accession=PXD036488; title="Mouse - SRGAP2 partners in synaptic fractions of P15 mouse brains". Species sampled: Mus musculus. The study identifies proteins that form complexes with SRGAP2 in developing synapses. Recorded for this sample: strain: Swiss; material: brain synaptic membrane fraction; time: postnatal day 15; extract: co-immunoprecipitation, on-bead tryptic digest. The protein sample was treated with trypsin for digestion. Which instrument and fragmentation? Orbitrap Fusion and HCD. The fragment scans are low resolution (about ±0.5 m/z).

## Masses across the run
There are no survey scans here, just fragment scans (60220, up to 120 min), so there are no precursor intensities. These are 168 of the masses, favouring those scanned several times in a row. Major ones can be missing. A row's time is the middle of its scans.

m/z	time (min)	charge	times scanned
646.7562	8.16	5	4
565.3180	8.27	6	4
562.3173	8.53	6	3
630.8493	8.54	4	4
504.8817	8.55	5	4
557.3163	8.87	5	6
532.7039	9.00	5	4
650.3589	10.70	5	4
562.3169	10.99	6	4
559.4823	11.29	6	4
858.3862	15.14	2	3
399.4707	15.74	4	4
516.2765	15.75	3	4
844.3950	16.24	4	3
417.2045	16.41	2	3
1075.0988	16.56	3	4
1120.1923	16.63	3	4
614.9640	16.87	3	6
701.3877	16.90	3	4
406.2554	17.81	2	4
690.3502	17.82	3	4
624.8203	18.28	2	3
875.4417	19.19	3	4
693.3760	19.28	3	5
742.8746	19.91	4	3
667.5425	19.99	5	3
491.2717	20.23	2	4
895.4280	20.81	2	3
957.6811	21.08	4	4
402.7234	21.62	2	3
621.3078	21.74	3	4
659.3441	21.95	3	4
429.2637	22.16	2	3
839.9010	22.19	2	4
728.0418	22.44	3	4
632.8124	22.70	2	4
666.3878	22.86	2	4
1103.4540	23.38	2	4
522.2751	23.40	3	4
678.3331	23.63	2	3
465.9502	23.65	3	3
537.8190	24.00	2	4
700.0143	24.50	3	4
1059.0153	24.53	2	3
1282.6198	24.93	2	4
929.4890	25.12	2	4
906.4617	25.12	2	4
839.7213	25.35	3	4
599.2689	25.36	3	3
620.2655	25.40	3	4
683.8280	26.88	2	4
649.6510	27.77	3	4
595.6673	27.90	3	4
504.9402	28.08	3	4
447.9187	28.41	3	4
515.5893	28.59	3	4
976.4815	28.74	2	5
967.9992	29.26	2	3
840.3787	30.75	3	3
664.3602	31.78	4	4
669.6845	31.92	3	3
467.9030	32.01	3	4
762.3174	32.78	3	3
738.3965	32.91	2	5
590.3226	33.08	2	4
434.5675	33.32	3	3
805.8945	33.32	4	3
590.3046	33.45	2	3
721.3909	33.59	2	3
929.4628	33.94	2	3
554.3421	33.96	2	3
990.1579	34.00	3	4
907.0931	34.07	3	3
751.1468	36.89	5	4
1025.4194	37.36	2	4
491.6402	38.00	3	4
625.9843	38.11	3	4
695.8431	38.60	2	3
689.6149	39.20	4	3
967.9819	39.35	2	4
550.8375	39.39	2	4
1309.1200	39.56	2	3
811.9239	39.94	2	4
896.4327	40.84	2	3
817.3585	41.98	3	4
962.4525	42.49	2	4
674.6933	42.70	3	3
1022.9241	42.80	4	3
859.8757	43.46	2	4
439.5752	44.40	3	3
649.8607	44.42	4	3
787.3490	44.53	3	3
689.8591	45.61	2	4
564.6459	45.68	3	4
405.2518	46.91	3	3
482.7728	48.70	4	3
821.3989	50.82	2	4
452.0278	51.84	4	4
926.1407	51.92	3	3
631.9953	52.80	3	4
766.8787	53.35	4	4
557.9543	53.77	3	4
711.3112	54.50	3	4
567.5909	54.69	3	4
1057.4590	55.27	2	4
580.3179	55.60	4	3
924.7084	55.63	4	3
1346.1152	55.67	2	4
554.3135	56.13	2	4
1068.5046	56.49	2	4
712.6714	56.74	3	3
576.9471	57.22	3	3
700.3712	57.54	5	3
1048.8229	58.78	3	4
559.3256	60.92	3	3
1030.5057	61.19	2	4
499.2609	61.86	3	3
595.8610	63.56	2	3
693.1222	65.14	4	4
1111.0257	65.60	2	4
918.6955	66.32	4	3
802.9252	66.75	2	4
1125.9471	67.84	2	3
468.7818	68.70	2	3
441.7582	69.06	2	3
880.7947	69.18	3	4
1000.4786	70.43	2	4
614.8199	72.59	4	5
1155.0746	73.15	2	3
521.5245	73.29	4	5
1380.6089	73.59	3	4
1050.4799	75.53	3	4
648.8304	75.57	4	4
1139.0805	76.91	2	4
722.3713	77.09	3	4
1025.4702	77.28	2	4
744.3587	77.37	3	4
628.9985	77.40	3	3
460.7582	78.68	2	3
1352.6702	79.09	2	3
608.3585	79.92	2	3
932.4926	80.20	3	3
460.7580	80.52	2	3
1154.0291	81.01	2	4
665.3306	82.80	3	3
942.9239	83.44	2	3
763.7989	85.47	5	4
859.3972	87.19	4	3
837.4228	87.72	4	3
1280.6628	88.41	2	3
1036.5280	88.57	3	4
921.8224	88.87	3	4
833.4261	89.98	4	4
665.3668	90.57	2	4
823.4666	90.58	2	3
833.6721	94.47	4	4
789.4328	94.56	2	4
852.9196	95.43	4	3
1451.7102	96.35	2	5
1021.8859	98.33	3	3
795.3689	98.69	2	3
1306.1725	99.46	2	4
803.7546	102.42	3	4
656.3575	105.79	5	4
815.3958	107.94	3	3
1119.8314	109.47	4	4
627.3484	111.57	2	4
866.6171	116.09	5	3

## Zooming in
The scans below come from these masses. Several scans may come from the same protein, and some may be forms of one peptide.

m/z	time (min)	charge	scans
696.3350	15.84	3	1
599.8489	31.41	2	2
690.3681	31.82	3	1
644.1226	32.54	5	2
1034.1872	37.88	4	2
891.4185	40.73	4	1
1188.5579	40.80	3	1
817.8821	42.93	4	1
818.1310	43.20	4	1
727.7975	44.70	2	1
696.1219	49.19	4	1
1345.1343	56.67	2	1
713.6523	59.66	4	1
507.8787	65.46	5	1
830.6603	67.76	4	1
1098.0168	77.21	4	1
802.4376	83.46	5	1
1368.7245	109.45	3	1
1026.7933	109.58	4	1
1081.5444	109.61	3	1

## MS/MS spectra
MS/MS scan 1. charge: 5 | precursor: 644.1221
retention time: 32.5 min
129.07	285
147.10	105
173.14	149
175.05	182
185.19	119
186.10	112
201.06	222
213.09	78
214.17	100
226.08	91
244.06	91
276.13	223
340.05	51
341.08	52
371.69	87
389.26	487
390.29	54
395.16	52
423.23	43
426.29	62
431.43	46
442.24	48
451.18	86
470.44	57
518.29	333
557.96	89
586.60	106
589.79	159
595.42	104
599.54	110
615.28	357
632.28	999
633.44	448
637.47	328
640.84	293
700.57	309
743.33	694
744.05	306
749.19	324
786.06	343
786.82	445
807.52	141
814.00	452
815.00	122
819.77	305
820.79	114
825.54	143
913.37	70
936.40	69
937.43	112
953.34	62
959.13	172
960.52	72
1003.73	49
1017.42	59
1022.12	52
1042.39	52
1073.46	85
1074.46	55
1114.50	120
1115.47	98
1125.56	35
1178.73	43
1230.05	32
Likeliest peptide: AEIHDLQEEHIKERQELEQTQNELTR [99%]
Source protein: Kinesin-like protein KIF3B (Kif3b, Q61771)
Peak identities:
  173.14 a2
  175.05 y1
  201.06 b2
  226.08 b4 2+
  276.13 y2
  389.26 y3
  390.29 y3 isotope
  423.23 a4
  431.43 y7 2+
  451.18 b4
  518.29 y4
  615.28 y5-NH3
  632.28 y5
  633.44 y5 isotope
  640.84 precursor-H2O 5+
  700.57 b17 3+
  743.33 b18 3+ or y6-NH3
  786.06 b19 3+
  786.82 b13 2+
  819.77 b20 3+
  936.40 b8
  1114.50 b18 2+
  1178.73 b19 2+

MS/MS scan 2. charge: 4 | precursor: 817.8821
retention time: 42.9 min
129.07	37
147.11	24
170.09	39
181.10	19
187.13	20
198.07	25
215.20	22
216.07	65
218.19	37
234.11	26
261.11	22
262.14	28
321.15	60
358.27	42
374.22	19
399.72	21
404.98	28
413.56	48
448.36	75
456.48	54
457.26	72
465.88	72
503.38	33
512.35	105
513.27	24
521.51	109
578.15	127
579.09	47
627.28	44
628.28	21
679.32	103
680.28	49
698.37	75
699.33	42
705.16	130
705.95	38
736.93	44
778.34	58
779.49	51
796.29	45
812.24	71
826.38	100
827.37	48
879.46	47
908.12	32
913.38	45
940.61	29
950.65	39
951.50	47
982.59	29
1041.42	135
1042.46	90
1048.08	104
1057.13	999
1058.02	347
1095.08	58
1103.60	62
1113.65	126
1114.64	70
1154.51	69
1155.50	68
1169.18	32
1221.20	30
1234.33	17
Likeliest peptide: LTFHGAAQSQLPDDCATEDSKCATVTSAVSSK [99%]
Source protein: BTB/POZ domain-containing protein 8 (Btbd8, D3YUB6)
Peak identities:
  129.07 y1-H2O
  147.11 y1
  187.13 a2
  215.20 b2
  216.07 y2-H2O
  234.11 y2
  321.15 y3
  457.26 b9 2+
  512.35 b10-H2O 2+
  521.51 b10 2+
  578.15 y6 or b11 2+
  627.28 b6
  628.28 b6 isotope
  679.32 y7
  698.37 b7
  699.33 b7 isotope
  778.34 y8
  826.38 b8
  827.37 b8 isotope
  879.46 y9
  913.38 b9
  1041.42 b10
  1042.46 b10 isotope
  1154.51 b11

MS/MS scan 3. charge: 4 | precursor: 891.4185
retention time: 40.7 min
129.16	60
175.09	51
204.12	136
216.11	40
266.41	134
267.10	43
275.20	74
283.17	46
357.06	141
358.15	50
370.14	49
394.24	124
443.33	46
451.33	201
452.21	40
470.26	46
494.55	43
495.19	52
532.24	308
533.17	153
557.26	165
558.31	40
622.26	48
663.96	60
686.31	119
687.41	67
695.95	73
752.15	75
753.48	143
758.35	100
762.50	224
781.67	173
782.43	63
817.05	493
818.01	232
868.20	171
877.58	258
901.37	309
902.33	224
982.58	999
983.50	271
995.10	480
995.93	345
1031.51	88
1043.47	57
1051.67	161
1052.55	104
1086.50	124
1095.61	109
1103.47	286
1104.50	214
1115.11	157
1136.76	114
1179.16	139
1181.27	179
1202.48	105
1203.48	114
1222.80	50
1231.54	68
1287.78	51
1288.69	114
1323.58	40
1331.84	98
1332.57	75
Likeliest peptide: KSDGENSRTVSVEGDAPGSDLSTAVDSPGSQPPYR [90%]
Source protein: a variant or close relative of IQ motif and SEC7 domain-containing protein 2 (Iqsec2, Q5DU25)
Peak identities:
  175.09 y1
  216.11 b2
  370.14 b4-H2O
  451.33 y8 2+
  532.24 y4
  781.67 b15 2+ or b24-H2O 3+
  817.05 b16 2+
  901.37 y8
  902.33 y8 isotope
  995.10 b20 2+
  1051.67 b21 2+
  1103.47 y10
  1104.50 y10 isotope
  1136.76 b23-H2O 2+
  1181.27 b24 2+
  1202.48 y11
  1331.84 b27 2+

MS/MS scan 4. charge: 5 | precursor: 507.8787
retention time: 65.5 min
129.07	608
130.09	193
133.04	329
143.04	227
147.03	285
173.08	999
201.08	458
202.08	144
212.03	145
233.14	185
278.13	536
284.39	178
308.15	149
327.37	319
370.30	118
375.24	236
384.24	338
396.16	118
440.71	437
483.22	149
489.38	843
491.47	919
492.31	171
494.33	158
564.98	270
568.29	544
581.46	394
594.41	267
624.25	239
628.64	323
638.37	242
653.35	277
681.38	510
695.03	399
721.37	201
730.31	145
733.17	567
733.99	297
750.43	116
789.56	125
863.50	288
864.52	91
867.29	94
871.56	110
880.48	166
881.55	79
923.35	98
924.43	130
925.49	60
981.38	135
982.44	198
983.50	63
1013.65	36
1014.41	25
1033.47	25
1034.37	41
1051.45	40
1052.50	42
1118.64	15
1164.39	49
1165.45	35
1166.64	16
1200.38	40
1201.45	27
Likeliest peptide: ALRLNLIGDKLQWFHSHLDMK [99%]
Source protein: Translation machinery-associated protein 16 (Tma16, Q9CR02)
Peak identities:
  129.07 y1-H2O
  147.03 y1
  278.13 y2
  375.24 y3-H2O
  568.29 b5
  581.46 y14 3+
  653.35 a6
  681.38 b6
  695.03 y17 3+
  721.37 y11 2+
  730.31 y6
  867.29 y7
  871.56 y14 2+
  1200.38 y9
  1201.45 y9 isotope

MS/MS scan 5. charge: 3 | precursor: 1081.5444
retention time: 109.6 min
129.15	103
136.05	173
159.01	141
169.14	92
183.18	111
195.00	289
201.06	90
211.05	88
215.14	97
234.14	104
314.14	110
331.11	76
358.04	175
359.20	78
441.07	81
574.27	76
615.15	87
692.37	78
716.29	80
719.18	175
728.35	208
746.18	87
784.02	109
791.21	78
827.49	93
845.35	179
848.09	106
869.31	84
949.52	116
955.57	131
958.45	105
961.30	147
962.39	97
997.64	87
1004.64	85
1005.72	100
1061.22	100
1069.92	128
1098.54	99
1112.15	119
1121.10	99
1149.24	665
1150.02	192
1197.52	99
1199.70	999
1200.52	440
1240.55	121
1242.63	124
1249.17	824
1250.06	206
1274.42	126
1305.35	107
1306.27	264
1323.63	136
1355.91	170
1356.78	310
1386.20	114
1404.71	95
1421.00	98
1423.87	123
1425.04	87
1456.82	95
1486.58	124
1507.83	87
Likeliest peptide: SDVTETLVTGTQLSQLIEGLDRGTEYNFR [90%]
Source protein: Neogenin (Neo1, P97798)
Peak identities:
  136.05 Imm-Y
  728.35 y5
  746.18 b7
  827.49 b8-H2O or y22-H2O 3+
  845.35 b8
  869.31 y7-NH3
  949.52 y16 2+ or b18-H2O 2+
  958.45 b18 2+
  1061.22 y18-H2O 2+
  1069.92 y18 2+
  1149.24 y20 2+
  1199.70 y21 2+
  1249.17 y22 2+
  1421.00 y25 2+
  1456.82 y12

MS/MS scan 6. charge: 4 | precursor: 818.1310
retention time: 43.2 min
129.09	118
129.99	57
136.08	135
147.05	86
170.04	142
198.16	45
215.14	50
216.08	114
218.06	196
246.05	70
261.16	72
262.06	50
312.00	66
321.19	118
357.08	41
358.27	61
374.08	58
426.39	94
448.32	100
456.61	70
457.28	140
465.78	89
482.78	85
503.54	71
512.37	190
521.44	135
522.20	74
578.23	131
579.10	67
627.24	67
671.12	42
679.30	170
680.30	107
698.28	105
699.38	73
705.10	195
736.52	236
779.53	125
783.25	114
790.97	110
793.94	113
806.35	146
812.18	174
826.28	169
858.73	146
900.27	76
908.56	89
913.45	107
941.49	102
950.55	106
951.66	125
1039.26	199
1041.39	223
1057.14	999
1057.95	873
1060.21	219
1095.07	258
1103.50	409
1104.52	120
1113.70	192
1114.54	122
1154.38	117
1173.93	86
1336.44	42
Likeliest peptide: LTFHGAAQSQLPDDCATEDSKCATVTSAVSSK as its M+1 isotope [90%]
Source protein: BTB/POZ domain-containing protein 8 (Btbd8, D3YUB6)
Peak identities:
  129.09 y1-H2O
  147.05 y1
  215.14 b2
  216.08 y2-H2O
  246.05 y5 2+
  321.19 y3
  457.28 b9 2+
  521.44 b10 2+
  578.23 y6
  579.10 y6 isotope
  627.24 b6
  679.30 y7
  698.28 b7
  826.28 b8
  913.45 b9
  950.55 y10 or b28 3+
  951.66 y19 2+
  1041.39 b10
  1154.38 b11

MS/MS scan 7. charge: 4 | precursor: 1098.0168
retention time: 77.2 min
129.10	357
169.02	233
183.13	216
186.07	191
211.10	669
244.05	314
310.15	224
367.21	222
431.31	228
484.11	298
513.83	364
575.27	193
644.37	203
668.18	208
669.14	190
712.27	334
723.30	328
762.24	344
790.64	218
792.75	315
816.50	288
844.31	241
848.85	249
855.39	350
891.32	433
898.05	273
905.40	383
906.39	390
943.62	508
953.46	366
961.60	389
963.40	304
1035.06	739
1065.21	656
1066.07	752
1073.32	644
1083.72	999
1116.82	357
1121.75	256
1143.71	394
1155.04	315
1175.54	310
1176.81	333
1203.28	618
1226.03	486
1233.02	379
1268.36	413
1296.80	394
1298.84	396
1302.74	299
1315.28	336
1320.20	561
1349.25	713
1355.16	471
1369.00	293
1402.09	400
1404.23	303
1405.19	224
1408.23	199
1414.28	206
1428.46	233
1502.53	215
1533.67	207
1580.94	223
Likeliest peptide: unidentified

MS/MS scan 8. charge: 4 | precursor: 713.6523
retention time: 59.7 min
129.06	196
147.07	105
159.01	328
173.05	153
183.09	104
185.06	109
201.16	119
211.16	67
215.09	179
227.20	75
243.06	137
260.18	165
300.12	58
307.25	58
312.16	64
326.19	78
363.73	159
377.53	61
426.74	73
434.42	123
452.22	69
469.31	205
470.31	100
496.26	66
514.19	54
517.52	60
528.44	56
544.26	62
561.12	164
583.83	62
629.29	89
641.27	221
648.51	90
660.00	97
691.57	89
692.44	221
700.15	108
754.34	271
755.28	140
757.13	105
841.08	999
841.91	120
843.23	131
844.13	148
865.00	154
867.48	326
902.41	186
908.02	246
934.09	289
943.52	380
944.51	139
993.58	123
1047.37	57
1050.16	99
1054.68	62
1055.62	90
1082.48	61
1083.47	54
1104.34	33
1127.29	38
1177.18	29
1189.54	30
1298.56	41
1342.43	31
Likeliest peptide: GSRLNIIIVAEGAIDKNGKPITSEDIK [90%]
Source protein: ATP-dependent 6-phosphofructokinase, muscle type (Pfkm, P47857)
Peak identities:
  129.06 y1-H2O
  147.07 y1
  243.06 y2-NH3
  260.18 y2
  434.42 b8 2+
  452.22 y8 2+
  544.26 y10 2+
  583.83 b11 2+
  629.29 y18 3+
  641.27 b6
  700.15 y20 3+
  754.34 b7
  755.28 b7 isotope
  843.23 y16 2+
  865.00 b25 3+
  867.48 b8
  902.41 y8
  908.02 y17 2+
  943.52 y18 2+

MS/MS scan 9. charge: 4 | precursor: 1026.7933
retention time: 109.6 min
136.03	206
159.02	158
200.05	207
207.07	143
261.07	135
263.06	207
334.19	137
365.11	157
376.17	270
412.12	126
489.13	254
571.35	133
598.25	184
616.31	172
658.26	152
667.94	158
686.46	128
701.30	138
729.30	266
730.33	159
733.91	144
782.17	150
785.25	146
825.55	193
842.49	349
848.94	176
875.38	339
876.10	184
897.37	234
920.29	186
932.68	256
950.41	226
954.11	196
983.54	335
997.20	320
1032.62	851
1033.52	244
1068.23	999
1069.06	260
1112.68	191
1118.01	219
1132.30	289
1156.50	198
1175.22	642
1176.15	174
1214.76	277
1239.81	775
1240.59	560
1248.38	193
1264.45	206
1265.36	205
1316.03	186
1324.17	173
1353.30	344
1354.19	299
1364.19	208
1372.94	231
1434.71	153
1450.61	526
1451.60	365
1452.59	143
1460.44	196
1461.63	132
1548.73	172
Likeliest peptide: SFQGPVLIGSAQGGVNIEDVAAENPEAIVKEPIDIVEGIK as its M+1 isotope [65%]; or SFQGPVLIGSAQGGVN[Deamidated]IEDVAAENPEAIVKEPIDIVEGIK [10%]; or SFQGPVLIGSAQ[Deamidated]GGVNIEDVAAENPEAIVKEPIDIVEGIK [5%]
Source protein: Succinate--CoA ligase [ADP-forming] subunit beta, mitochondrial (Sucla2, Q9Z2I9)
Peak identities (first sequence):
  159.02 y3 2+
  207.07 a2
  598.25 b6-H2O
  616.31 b6
  658.26 y6
  701.30 a7
  729.30 b7
  730.33 b7 isotope
  842.49 b8
  875.38 y16 2+
  932.68 y17 2+
  983.54 y9
  997.20 y18 2+
  1032.62 y19 2+
  1068.23 y20 2+
  1112.68 y10
  1118.01 y21 2+
  1175.22 y22 2+
  1239.81 y23 2+
  1353.30 y25 2+
  1434.71 y13-H2O

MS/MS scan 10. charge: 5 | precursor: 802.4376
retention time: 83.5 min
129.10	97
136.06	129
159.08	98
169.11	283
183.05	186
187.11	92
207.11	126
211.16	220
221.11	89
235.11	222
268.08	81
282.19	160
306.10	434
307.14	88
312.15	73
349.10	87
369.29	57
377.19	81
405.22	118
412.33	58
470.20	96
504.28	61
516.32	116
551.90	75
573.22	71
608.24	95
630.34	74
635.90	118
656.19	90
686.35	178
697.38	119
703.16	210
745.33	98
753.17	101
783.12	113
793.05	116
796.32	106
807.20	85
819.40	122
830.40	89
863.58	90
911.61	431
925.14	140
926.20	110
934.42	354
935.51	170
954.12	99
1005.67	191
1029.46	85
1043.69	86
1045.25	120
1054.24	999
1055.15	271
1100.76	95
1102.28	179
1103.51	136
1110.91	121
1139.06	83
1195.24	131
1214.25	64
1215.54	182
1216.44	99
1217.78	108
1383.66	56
Likeliest peptide: SFAVPAIPPPGPPLYDPALPSTPLLSQQALNHHIHSVK as its M+1 isotope [85%]
Source protein: Neogenin (Neo1, P97798)
Peak identities:
  129.10 y1-H2O
  136.06 Imm-Y
  207.11 a2
  235.11 b2
  306.10 b3
  377.19 a4
  405.22 b4
  470.20 y4
  573.22 b6
  686.35 b7
  911.61 y16 2+
  1005.67 y18 2+
  1054.24 y19 2+
  1110.91 y20 2+

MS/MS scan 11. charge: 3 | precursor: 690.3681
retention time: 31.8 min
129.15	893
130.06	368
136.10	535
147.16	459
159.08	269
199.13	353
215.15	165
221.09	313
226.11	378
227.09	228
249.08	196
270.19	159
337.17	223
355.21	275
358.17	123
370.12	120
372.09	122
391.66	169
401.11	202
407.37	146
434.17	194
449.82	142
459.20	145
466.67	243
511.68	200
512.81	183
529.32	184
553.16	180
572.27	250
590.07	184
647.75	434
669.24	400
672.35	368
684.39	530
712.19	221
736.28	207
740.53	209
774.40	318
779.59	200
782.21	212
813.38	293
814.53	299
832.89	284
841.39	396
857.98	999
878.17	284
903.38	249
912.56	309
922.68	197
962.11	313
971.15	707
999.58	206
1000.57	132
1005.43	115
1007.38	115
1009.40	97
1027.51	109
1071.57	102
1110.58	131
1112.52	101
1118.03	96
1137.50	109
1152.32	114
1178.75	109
Likeliest peptide: KPEPVQTLDEARDGISSVK [90%]
Source protein: WD repeat domain-containing protein 83 (Wdr83, Q9DAJ4)
Peak identities:
  129.15 y1-H2O
  147.16 y1
  226.11 b2
  337.17 b3-H2O
  355.21 b3
  434.17 b4-H2O
  466.67 y9 2+
  572.27 y6-H2O or y16 3+
  647.75 y18 3+
  684.39 precursor-H2O 3+
  740.53 b13 2+
  857.98 y16 2+
  912.56 b17 2+
  922.68 y17 2+
  962.11 b18 2+
  971.15 y18 2+
  1137.50 b10

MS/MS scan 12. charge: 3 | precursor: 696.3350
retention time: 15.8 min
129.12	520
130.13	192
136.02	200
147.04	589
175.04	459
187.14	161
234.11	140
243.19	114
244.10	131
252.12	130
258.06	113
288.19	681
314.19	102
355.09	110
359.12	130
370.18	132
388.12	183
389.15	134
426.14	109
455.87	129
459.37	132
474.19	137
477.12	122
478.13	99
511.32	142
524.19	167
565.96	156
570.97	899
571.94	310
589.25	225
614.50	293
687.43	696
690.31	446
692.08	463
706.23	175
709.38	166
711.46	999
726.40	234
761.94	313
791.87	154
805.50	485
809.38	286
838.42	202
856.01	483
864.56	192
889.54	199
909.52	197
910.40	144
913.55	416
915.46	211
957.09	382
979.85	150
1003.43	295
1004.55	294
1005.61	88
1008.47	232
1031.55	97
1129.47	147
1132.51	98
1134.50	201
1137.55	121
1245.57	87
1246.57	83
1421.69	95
Likeliest peptide: SSSDTSTPEELKVHEGDLR [99%]
Source protein: BTB/POZ domain-containing protein 8 (Btbd8, D3YUB6)
Peak identities:
  147.04 a2
  175.04 b2 or y1
  234.11 a3
  244.10 b3-H2O
  288.19 y2
  359.12 b4-H2O
  511.32 b10 2+
  570.97 y15 3+
  589.25 y5
  690.31 precursor-H2O 3+
  709.38 y6-NH3
  711.46 y12 2+
  726.40 y6
  761.94 y13 2+
  805.50 y14 2+
  856.01 y15 2+
  913.55 y16 2+
  957.09 y17 2+ or b18 2+
  1134.50 b11
  1245.57 b12-NH3
  1246.57 b12-NH3 isotope
  1421.69 y12

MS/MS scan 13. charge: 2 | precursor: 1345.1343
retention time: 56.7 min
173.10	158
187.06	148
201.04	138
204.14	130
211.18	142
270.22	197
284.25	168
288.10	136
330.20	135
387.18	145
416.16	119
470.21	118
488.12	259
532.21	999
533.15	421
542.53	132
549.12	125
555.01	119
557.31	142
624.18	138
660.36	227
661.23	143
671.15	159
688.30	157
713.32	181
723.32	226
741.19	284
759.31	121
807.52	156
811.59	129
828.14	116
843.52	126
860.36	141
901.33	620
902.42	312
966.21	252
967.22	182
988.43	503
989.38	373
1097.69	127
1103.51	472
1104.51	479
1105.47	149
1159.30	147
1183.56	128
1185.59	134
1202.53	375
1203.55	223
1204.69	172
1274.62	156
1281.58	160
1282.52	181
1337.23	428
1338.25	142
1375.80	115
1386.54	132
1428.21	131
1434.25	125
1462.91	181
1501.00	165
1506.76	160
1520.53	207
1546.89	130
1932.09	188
Against scan 3, the neutral mass is about 873.39 Da lighter. Recurring here: that scan's y4, y8, y10 and y11.
Likeliest peptide: TVSVEGDAPGSDLSTAVDSPGSQPPYR [90%]
Source protein: a variant or close relative of IQ motif and SEC7 domain-containing protein 2 (Iqsec2, Q5DU25)
Peak identities:
  173.10 a2
  201.04 b2
  270.22 b3-H2O
  288.10 b3
  387.18 b4
  532.21 y4
  533.15 y4 isotope
  660.36 y5
  688.30 b7
  741.19 b8-H2O
  759.31 b8
  901.33 y8
  902.42 y8 isotope
  966.21 y19 2+
  988.43 y9
  989.38 y9 isotope
  1103.51 y10
  1185.59 y11-NH3
  1202.53 y11
  1203.55 y11 isotope

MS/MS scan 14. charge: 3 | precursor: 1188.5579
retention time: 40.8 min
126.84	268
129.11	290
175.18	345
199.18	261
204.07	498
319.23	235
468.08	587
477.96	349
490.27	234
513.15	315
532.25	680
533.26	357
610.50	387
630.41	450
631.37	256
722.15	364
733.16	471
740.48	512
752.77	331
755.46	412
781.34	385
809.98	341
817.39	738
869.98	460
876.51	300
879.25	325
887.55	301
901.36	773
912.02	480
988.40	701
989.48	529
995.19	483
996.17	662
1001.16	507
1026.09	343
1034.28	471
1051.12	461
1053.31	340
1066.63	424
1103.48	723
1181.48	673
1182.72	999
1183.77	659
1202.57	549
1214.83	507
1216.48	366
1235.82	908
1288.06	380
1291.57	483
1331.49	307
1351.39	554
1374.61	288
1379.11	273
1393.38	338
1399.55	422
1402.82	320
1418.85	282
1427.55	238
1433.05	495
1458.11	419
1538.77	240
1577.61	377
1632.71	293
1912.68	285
Likeliest peptide: KSDGENSRTVSVEGDAPGSDLSTAVDSPGSQPPYR as its M+1 isotope [90%]
Source protein: a variant or close relative of IQ motif and SEC7 domain-containing protein 2 (Iqsec2, Q5DU25)
Peak identities:
  175.18 y1
  199.18 b2-NH3
  532.25 y4
  781.34 b15 2+
  901.36 y8
  988.40 y9
  989.48 y9 isotope
  995.19 b20 2+
  1103.48 y10
  1181.48 b24 2+
  1202.57 y11
  1288.06 b26 2+
  1331.49 b27 2+
  1374.61 y13
  1632.71 b16

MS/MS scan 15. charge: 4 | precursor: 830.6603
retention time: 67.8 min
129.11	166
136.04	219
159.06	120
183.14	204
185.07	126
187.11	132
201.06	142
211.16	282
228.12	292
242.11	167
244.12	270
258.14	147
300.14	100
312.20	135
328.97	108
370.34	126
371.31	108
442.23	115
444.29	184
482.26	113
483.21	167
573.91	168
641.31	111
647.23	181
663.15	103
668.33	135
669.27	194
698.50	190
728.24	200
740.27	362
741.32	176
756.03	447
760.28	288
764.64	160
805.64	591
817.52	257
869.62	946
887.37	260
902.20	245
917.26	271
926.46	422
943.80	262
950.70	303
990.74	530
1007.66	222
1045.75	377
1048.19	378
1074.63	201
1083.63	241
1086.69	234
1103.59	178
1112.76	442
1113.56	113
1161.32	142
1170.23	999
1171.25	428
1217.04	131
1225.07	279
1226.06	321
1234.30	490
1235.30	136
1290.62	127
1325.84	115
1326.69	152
Likeliest peptide: VQAALDAALQDEDEIQVDASSFESTASRKPK [99%]
Source protein: Kinesin-like protein KIF3B (Kif3b, Q61771)
Peak identities:
  129.11 y1-H2O
  211.16 b2-NH3
  228.12 b2
  244.12 y2
  370.34 b4
  483.21 b5
  641.31 a7
  668.33 y6-H2O
  669.27 b7
  698.50 y13 2+
  740.27 b8
  741.32 b8 isotope
  756.03 y14 2+
  805.64 y15 2+
  869.62 y16 2+
  926.46 y17 2+
  990.74 y18 2+
  1048.19 y19 2+
  1112.76 y20 2+
  1170.23 y21 2+
  1234.30 y22 2+
  1290.62 y23 2+

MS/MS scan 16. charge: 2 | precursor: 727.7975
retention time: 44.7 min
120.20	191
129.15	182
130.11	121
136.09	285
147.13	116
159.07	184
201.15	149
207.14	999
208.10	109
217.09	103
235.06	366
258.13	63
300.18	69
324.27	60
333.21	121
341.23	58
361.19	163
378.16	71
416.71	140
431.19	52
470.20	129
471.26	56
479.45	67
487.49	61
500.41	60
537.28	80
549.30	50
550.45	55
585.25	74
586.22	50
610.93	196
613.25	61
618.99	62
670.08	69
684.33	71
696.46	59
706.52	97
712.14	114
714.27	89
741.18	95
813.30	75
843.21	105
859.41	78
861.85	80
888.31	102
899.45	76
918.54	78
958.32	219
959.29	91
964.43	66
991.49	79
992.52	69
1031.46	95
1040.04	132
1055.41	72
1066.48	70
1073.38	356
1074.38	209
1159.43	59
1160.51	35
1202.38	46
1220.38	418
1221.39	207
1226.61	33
Likeliest peptide: SFFDDEEDHWK [99%]
Source protein: Kinesin-like protein KIF3B (Kif3b, Q61771)
Peak identities:
  120.20 Imm-F
  129.15 y1-H2O
  147.13 y1
  159.07 Imm-W
  207.14 a2
  217.09 b2-H2O
  235.06 b2
  333.21 y2
  470.20 y3
  471.26 y3 isotope
  537.28 y8 2+
  585.25 y4
  610.93 y9 2+
  684.33 y10 2+
  714.27 y5
  741.18 b6
  843.21 y6
  958.32 y7
  959.29 y7 isotope
  1055.41 y8-H2O
  1073.38 y8
  1074.38 y8 isotope
  1202.38 y9-H2O
  1220.38 y9
  1221.39 y9 isotope

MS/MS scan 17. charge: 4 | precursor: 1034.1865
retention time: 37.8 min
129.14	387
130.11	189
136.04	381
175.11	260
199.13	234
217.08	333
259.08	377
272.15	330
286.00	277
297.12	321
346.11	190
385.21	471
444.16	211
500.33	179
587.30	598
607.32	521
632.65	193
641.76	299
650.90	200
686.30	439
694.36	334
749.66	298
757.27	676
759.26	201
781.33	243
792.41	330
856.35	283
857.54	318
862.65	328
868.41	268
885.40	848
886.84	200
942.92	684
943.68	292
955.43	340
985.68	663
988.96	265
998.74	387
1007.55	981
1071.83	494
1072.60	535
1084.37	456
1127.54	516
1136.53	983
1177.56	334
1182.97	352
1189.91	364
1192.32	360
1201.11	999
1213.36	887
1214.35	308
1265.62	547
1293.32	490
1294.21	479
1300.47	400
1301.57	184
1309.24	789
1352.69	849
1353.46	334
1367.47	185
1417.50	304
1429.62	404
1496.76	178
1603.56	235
Likeliest peptide: KVTDYSSSSEESESSEEEEEDGESETHDGTVAVSDIPR as its M+1 isotope [99%]
Source protein: Traf2 and NCK-interacting protein kinase (Tnik, P83510)
Peak identities:
  136.04 Imm-Y
  175.11 y1
  272.15 y2
  385.21 y3
  444.16 b4
  500.33 y4
  587.30 y5
  607.32 b5 or b11 2+
  641.76 b12-H2O 2+
  650.90 b12 2+
  686.30 y6
  694.36 b6
  757.27 y7
  759.26 b14 2+
  781.33 b7
  792.41 y15 2+
  856.35 y8
  868.41 b8
  885.40 y17 2+
  942.92 y18 2+
  955.43 b9
  1007.55 y19 2+
  1071.83 y20 2+
  1084.37 b10
  1136.53 y21 2+
  1201.11 y22 2+
  1213.36 b11
  1214.35 b11 isotope
  1265.62 y23 2+
  1300.47 b12
  1301.57 b12 isotope
  1309.24 y24 2+
  1352.69 y25 2+
  1367.47 y13
  1417.50 y26 2+
  1429.62 b13
  1496.76 y14
  1603.56 b15

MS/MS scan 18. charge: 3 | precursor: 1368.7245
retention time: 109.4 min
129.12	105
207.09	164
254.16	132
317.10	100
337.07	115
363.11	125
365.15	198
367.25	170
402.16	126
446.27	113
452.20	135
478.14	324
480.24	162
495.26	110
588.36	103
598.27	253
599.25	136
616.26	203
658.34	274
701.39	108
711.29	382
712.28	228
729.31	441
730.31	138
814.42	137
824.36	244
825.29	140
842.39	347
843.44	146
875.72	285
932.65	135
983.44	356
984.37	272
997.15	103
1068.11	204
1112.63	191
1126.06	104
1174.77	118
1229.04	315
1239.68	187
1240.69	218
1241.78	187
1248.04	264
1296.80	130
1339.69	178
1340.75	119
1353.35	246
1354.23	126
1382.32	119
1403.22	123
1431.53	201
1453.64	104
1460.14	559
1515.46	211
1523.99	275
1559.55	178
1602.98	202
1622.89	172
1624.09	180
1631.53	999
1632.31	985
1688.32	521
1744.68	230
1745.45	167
Likeliest peptide: SFQGPVLIGSAQGGVNIEDVAAENPEAIVKEPIDIVEGIK as its M+1 isotope [85%]
Source protein: Succinate--CoA ligase [ADP-forming] subunit beta, mitochondrial (Sucla2, Q9Z2I9)
Peak identities:
  129.12 y1-H2O
  207.09 a2
  317.10 y3
  363.11 b3
  365.15 b7 2+
  402.16 b4-H2O
  446.27 y4
  598.27 b6-H2O
  616.26 b6
  658.34 y6
  711.29 b7-H2O
  729.31 b7
  730.31 b7 isotope
  814.42 a8
  824.36 b8-H2O
  825.29 b8-H2O isotope
  842.39 b8
  843.44 b8 isotope
  875.72 y16 2+
  932.65 y17 2+
  983.44 y9
  984.37 y9 isotope
  997.15 y18 2+
  1068.11 y20 2+
  1112.63 y10
  1229.04 y36 3+
  1239.68 y23 2+
  1240.69 y11
  1241.78 y11 isotope
  1339.69 y12
  1340.75 y12 isotope
  1353.35 y25 2+
  1403.22 y26 2+
  1431.53 y27 2+
  1460.14 y28 2+
  1523.99 y29 2+ or y14
  1559.55 y30 2+
  1602.98 y31 2+
  1631.53 y32 2+
  1688.32 y33 2+
  1744.68 y34 2+

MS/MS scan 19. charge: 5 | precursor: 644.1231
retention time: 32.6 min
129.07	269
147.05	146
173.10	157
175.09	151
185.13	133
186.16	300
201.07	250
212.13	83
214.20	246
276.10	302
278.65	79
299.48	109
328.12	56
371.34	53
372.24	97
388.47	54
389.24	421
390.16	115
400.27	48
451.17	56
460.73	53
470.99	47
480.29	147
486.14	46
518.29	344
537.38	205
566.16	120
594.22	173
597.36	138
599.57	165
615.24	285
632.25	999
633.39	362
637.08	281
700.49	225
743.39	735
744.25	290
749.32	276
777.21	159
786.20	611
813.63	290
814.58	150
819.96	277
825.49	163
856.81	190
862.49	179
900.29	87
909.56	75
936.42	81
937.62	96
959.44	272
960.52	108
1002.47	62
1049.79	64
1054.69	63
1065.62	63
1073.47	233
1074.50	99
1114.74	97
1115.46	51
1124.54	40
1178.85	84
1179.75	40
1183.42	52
Same precursor as scan 1 and at about the same time. Shared peaks include that scan's b19 2+, b19 3+, b20 3+, y1, y2, y3, y4 and y5.
Likeliest peptide: AEIHDLQEEHIKERQELEQTQNELTR [99%]
Source protein: Kinesin-like protein KIF3B (Kif3b, Q61771)
Peak identities:
  173.10 a2
  175.09 y1
  201.07 b2
  276.10 y2
  371.34 y3-H2O
  372.24 y3-NH3
  389.24 y3
  390.16 y3 isotope
  451.17 b4
  518.29 y4
  566.16 b5
  615.24 y5-NH3
  632.25 y5
  633.39 y5 isotope
  700.49 b17 3+
  743.39 b18 3+ or y6-NH3
  786.20 b19 3+
  819.96 b20 3+
  862.49 b21 3+
  936.42 b8
  1065.62 b9
  1114.74 b18 2+
  1178.85 b19 2+

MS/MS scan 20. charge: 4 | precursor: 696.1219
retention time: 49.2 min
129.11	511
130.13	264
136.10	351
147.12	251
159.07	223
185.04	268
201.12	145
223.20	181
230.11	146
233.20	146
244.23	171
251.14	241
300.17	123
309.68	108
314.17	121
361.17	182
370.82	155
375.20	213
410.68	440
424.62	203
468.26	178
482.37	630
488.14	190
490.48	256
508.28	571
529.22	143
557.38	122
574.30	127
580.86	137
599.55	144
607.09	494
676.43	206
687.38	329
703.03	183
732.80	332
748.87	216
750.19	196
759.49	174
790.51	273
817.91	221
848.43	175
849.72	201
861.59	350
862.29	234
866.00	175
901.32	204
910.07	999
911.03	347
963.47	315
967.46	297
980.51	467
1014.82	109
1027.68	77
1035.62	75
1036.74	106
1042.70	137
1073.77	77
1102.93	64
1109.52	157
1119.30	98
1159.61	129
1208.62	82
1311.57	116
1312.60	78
Likeliest peptide: HIQKELVDPSGLSEEQLKEIPYTK [99%]
Source protein: Band 4.1-like protein 4A (Epb41l4a, P52963)
Peak identities:
  129.11 y1-H2O
  136.10 Imm-Y
  147.12 y1
  223.20 a2
  230.11 y2-H2O
  233.20 b2-H2O
  251.14 b2
  361.17 b3-H2O
  375.20 b6 2+
  482.37 b8 2+
  508.28 y4
  574.30 b10 2+
  607.09 y16 3+
  703.03 b13 2+
  732.80 y12 2+
  750.19 y6
  817.91 y14 2+
  848.43 b7
  861.59 y15 2+
  910.07 y16 2+
  963.47 b8
  967.46 y17 2+
  1042.70 b9-H2O
  1073.77 y19 2+

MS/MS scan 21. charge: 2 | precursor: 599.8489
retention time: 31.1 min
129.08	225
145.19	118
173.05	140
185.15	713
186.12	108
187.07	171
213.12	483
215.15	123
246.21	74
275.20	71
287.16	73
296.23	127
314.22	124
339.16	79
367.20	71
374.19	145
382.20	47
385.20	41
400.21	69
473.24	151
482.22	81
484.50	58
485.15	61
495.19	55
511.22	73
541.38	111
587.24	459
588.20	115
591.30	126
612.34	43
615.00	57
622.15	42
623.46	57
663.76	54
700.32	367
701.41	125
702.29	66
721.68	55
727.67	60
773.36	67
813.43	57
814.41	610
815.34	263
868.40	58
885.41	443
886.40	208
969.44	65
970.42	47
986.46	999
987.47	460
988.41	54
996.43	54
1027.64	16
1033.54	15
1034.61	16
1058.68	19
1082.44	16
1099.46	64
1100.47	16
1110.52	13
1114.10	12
Likeliest peptide: VLTANLNVQAR [99%]
Source protein: BTB/POZ domain-containing protein 8 (Btbd8, D3YUB6)
Peak identities:
  185.15 a2
  213.12 b2
  246.21 y2
  296.23 b3-H2O
  314.22 b3
  367.20 b4-H2O
  374.19 y3
  385.20 b4
  473.24 y4
  482.22 b5-NH3
  541.38 y10-H2O 2+
  587.24 y5
  588.20 y5 isotope
  612.34 b6
  700.32 y6
  701.41 y6 isotope
  814.41 y7
  815.34 y7 isotope
  868.40 y8-NH3
  885.41 y8
  886.40 y8 isotope
  969.44 y9-NH3
  970.42 y9-NH3 isotope
  986.46 y9
  987.47 y9 isotope
  1099.46 y10
  1100.47 y10 isotope

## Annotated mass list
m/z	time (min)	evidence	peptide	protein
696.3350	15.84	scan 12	SSSDTSTPEELKVHEGDLR	Btbd8
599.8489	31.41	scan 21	VLTANLNVQAR	Btbd8
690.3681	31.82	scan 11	KPEPVQTLDEARDGISSVK	Wdr83
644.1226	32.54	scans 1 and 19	AEIHDLQEEHIKERQELEQTQNELTR	Kif3b
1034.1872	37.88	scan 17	KVTDYSSSSEESESSEEEEEDGESETHDGTVAVSDIPR as its M+1 isotope	Tnik
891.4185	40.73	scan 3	KSDGENSRTVSVEGDAPGSDLSTAVDSPGSQPPYR	a variant or close relative of Iqsec2
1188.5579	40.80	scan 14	KSDGENSRTVSVEGDAPGSDLSTAVDSPGSQPPYR as its M+1 isotope	a variant or close relative of Iqsec2
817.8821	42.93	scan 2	LTFHGAAQSQLPDDCATEDSKCATVTSAVSSK	Btbd8
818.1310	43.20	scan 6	LTFHGAAQSQLPDDCATEDSKCATVTSAVSSK as its M+1 isotope	Btbd8
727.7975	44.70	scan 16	SFFDDEEDHWK	Kif3b
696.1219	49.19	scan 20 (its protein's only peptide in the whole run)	HIQKELVDPSGLSEEQLKEIPYTK	Epb41l4a (rests on one peptide)
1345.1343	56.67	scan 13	TVSVEGDAPGSDLSTAVDSPGSQPPYR	a variant or close relative of Iqsec2
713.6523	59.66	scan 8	GSRLNIIIVAEGAIDKNGKPITSEDIK	Pfkm
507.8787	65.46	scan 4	ALRLNLIGDKLQWFHSHLDMK	Tma16
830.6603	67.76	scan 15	VQAALDAALQDEDEIQVDASSFESTASRKPK	Kif3b
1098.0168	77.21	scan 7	not assigned	-
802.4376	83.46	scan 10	SFAVPAIPPPGPPLYDPALPSTPLLSQQALNHHIHSVK as its M+1 isotope	Neo1
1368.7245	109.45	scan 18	SFQGPVLIGSAQGGVNIEDVAAENPEAIVKEPIDIVEGIK as its M+1 isotope	Sucla2
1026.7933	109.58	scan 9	SFQGPVLIGSAQGGVNIEDVAAENPEAIVKEPIDIVEGIK as its M+1 isotope (modification uncertain)	Sucla2
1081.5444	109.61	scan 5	SDVTETLVTGTQLSQLIEGLDRGTEYNFR	Neo1

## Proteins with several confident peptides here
- Scans 1, 15, 16 and 19: 3 peptides of Kinesin-like protein KIF3B (Kif3b, Q61771). These scans cover residues 553-578, 603-613 and 684-714 of its 747 residues.
- Scans 2, 6, 12 and 21: 3 peptides of BTB/POZ domain-containing protein 8 (Btbd8, D3YUB6). These scans cover residues 685-695, 1130-1161 and 1260-1278 of its 1751 residues.
- Scans 3, 13 and 14: 2 peptides of IQ motif and SEC7 domain-containing protein 2 (Iqsec2, Q5DU25) or of its close relatives.
- Scans 5 and 10: 2 peptides of Neogenin (Neo1, P97798). These scans cover residues 711-739 and 1392-1429 of its 1492 residues.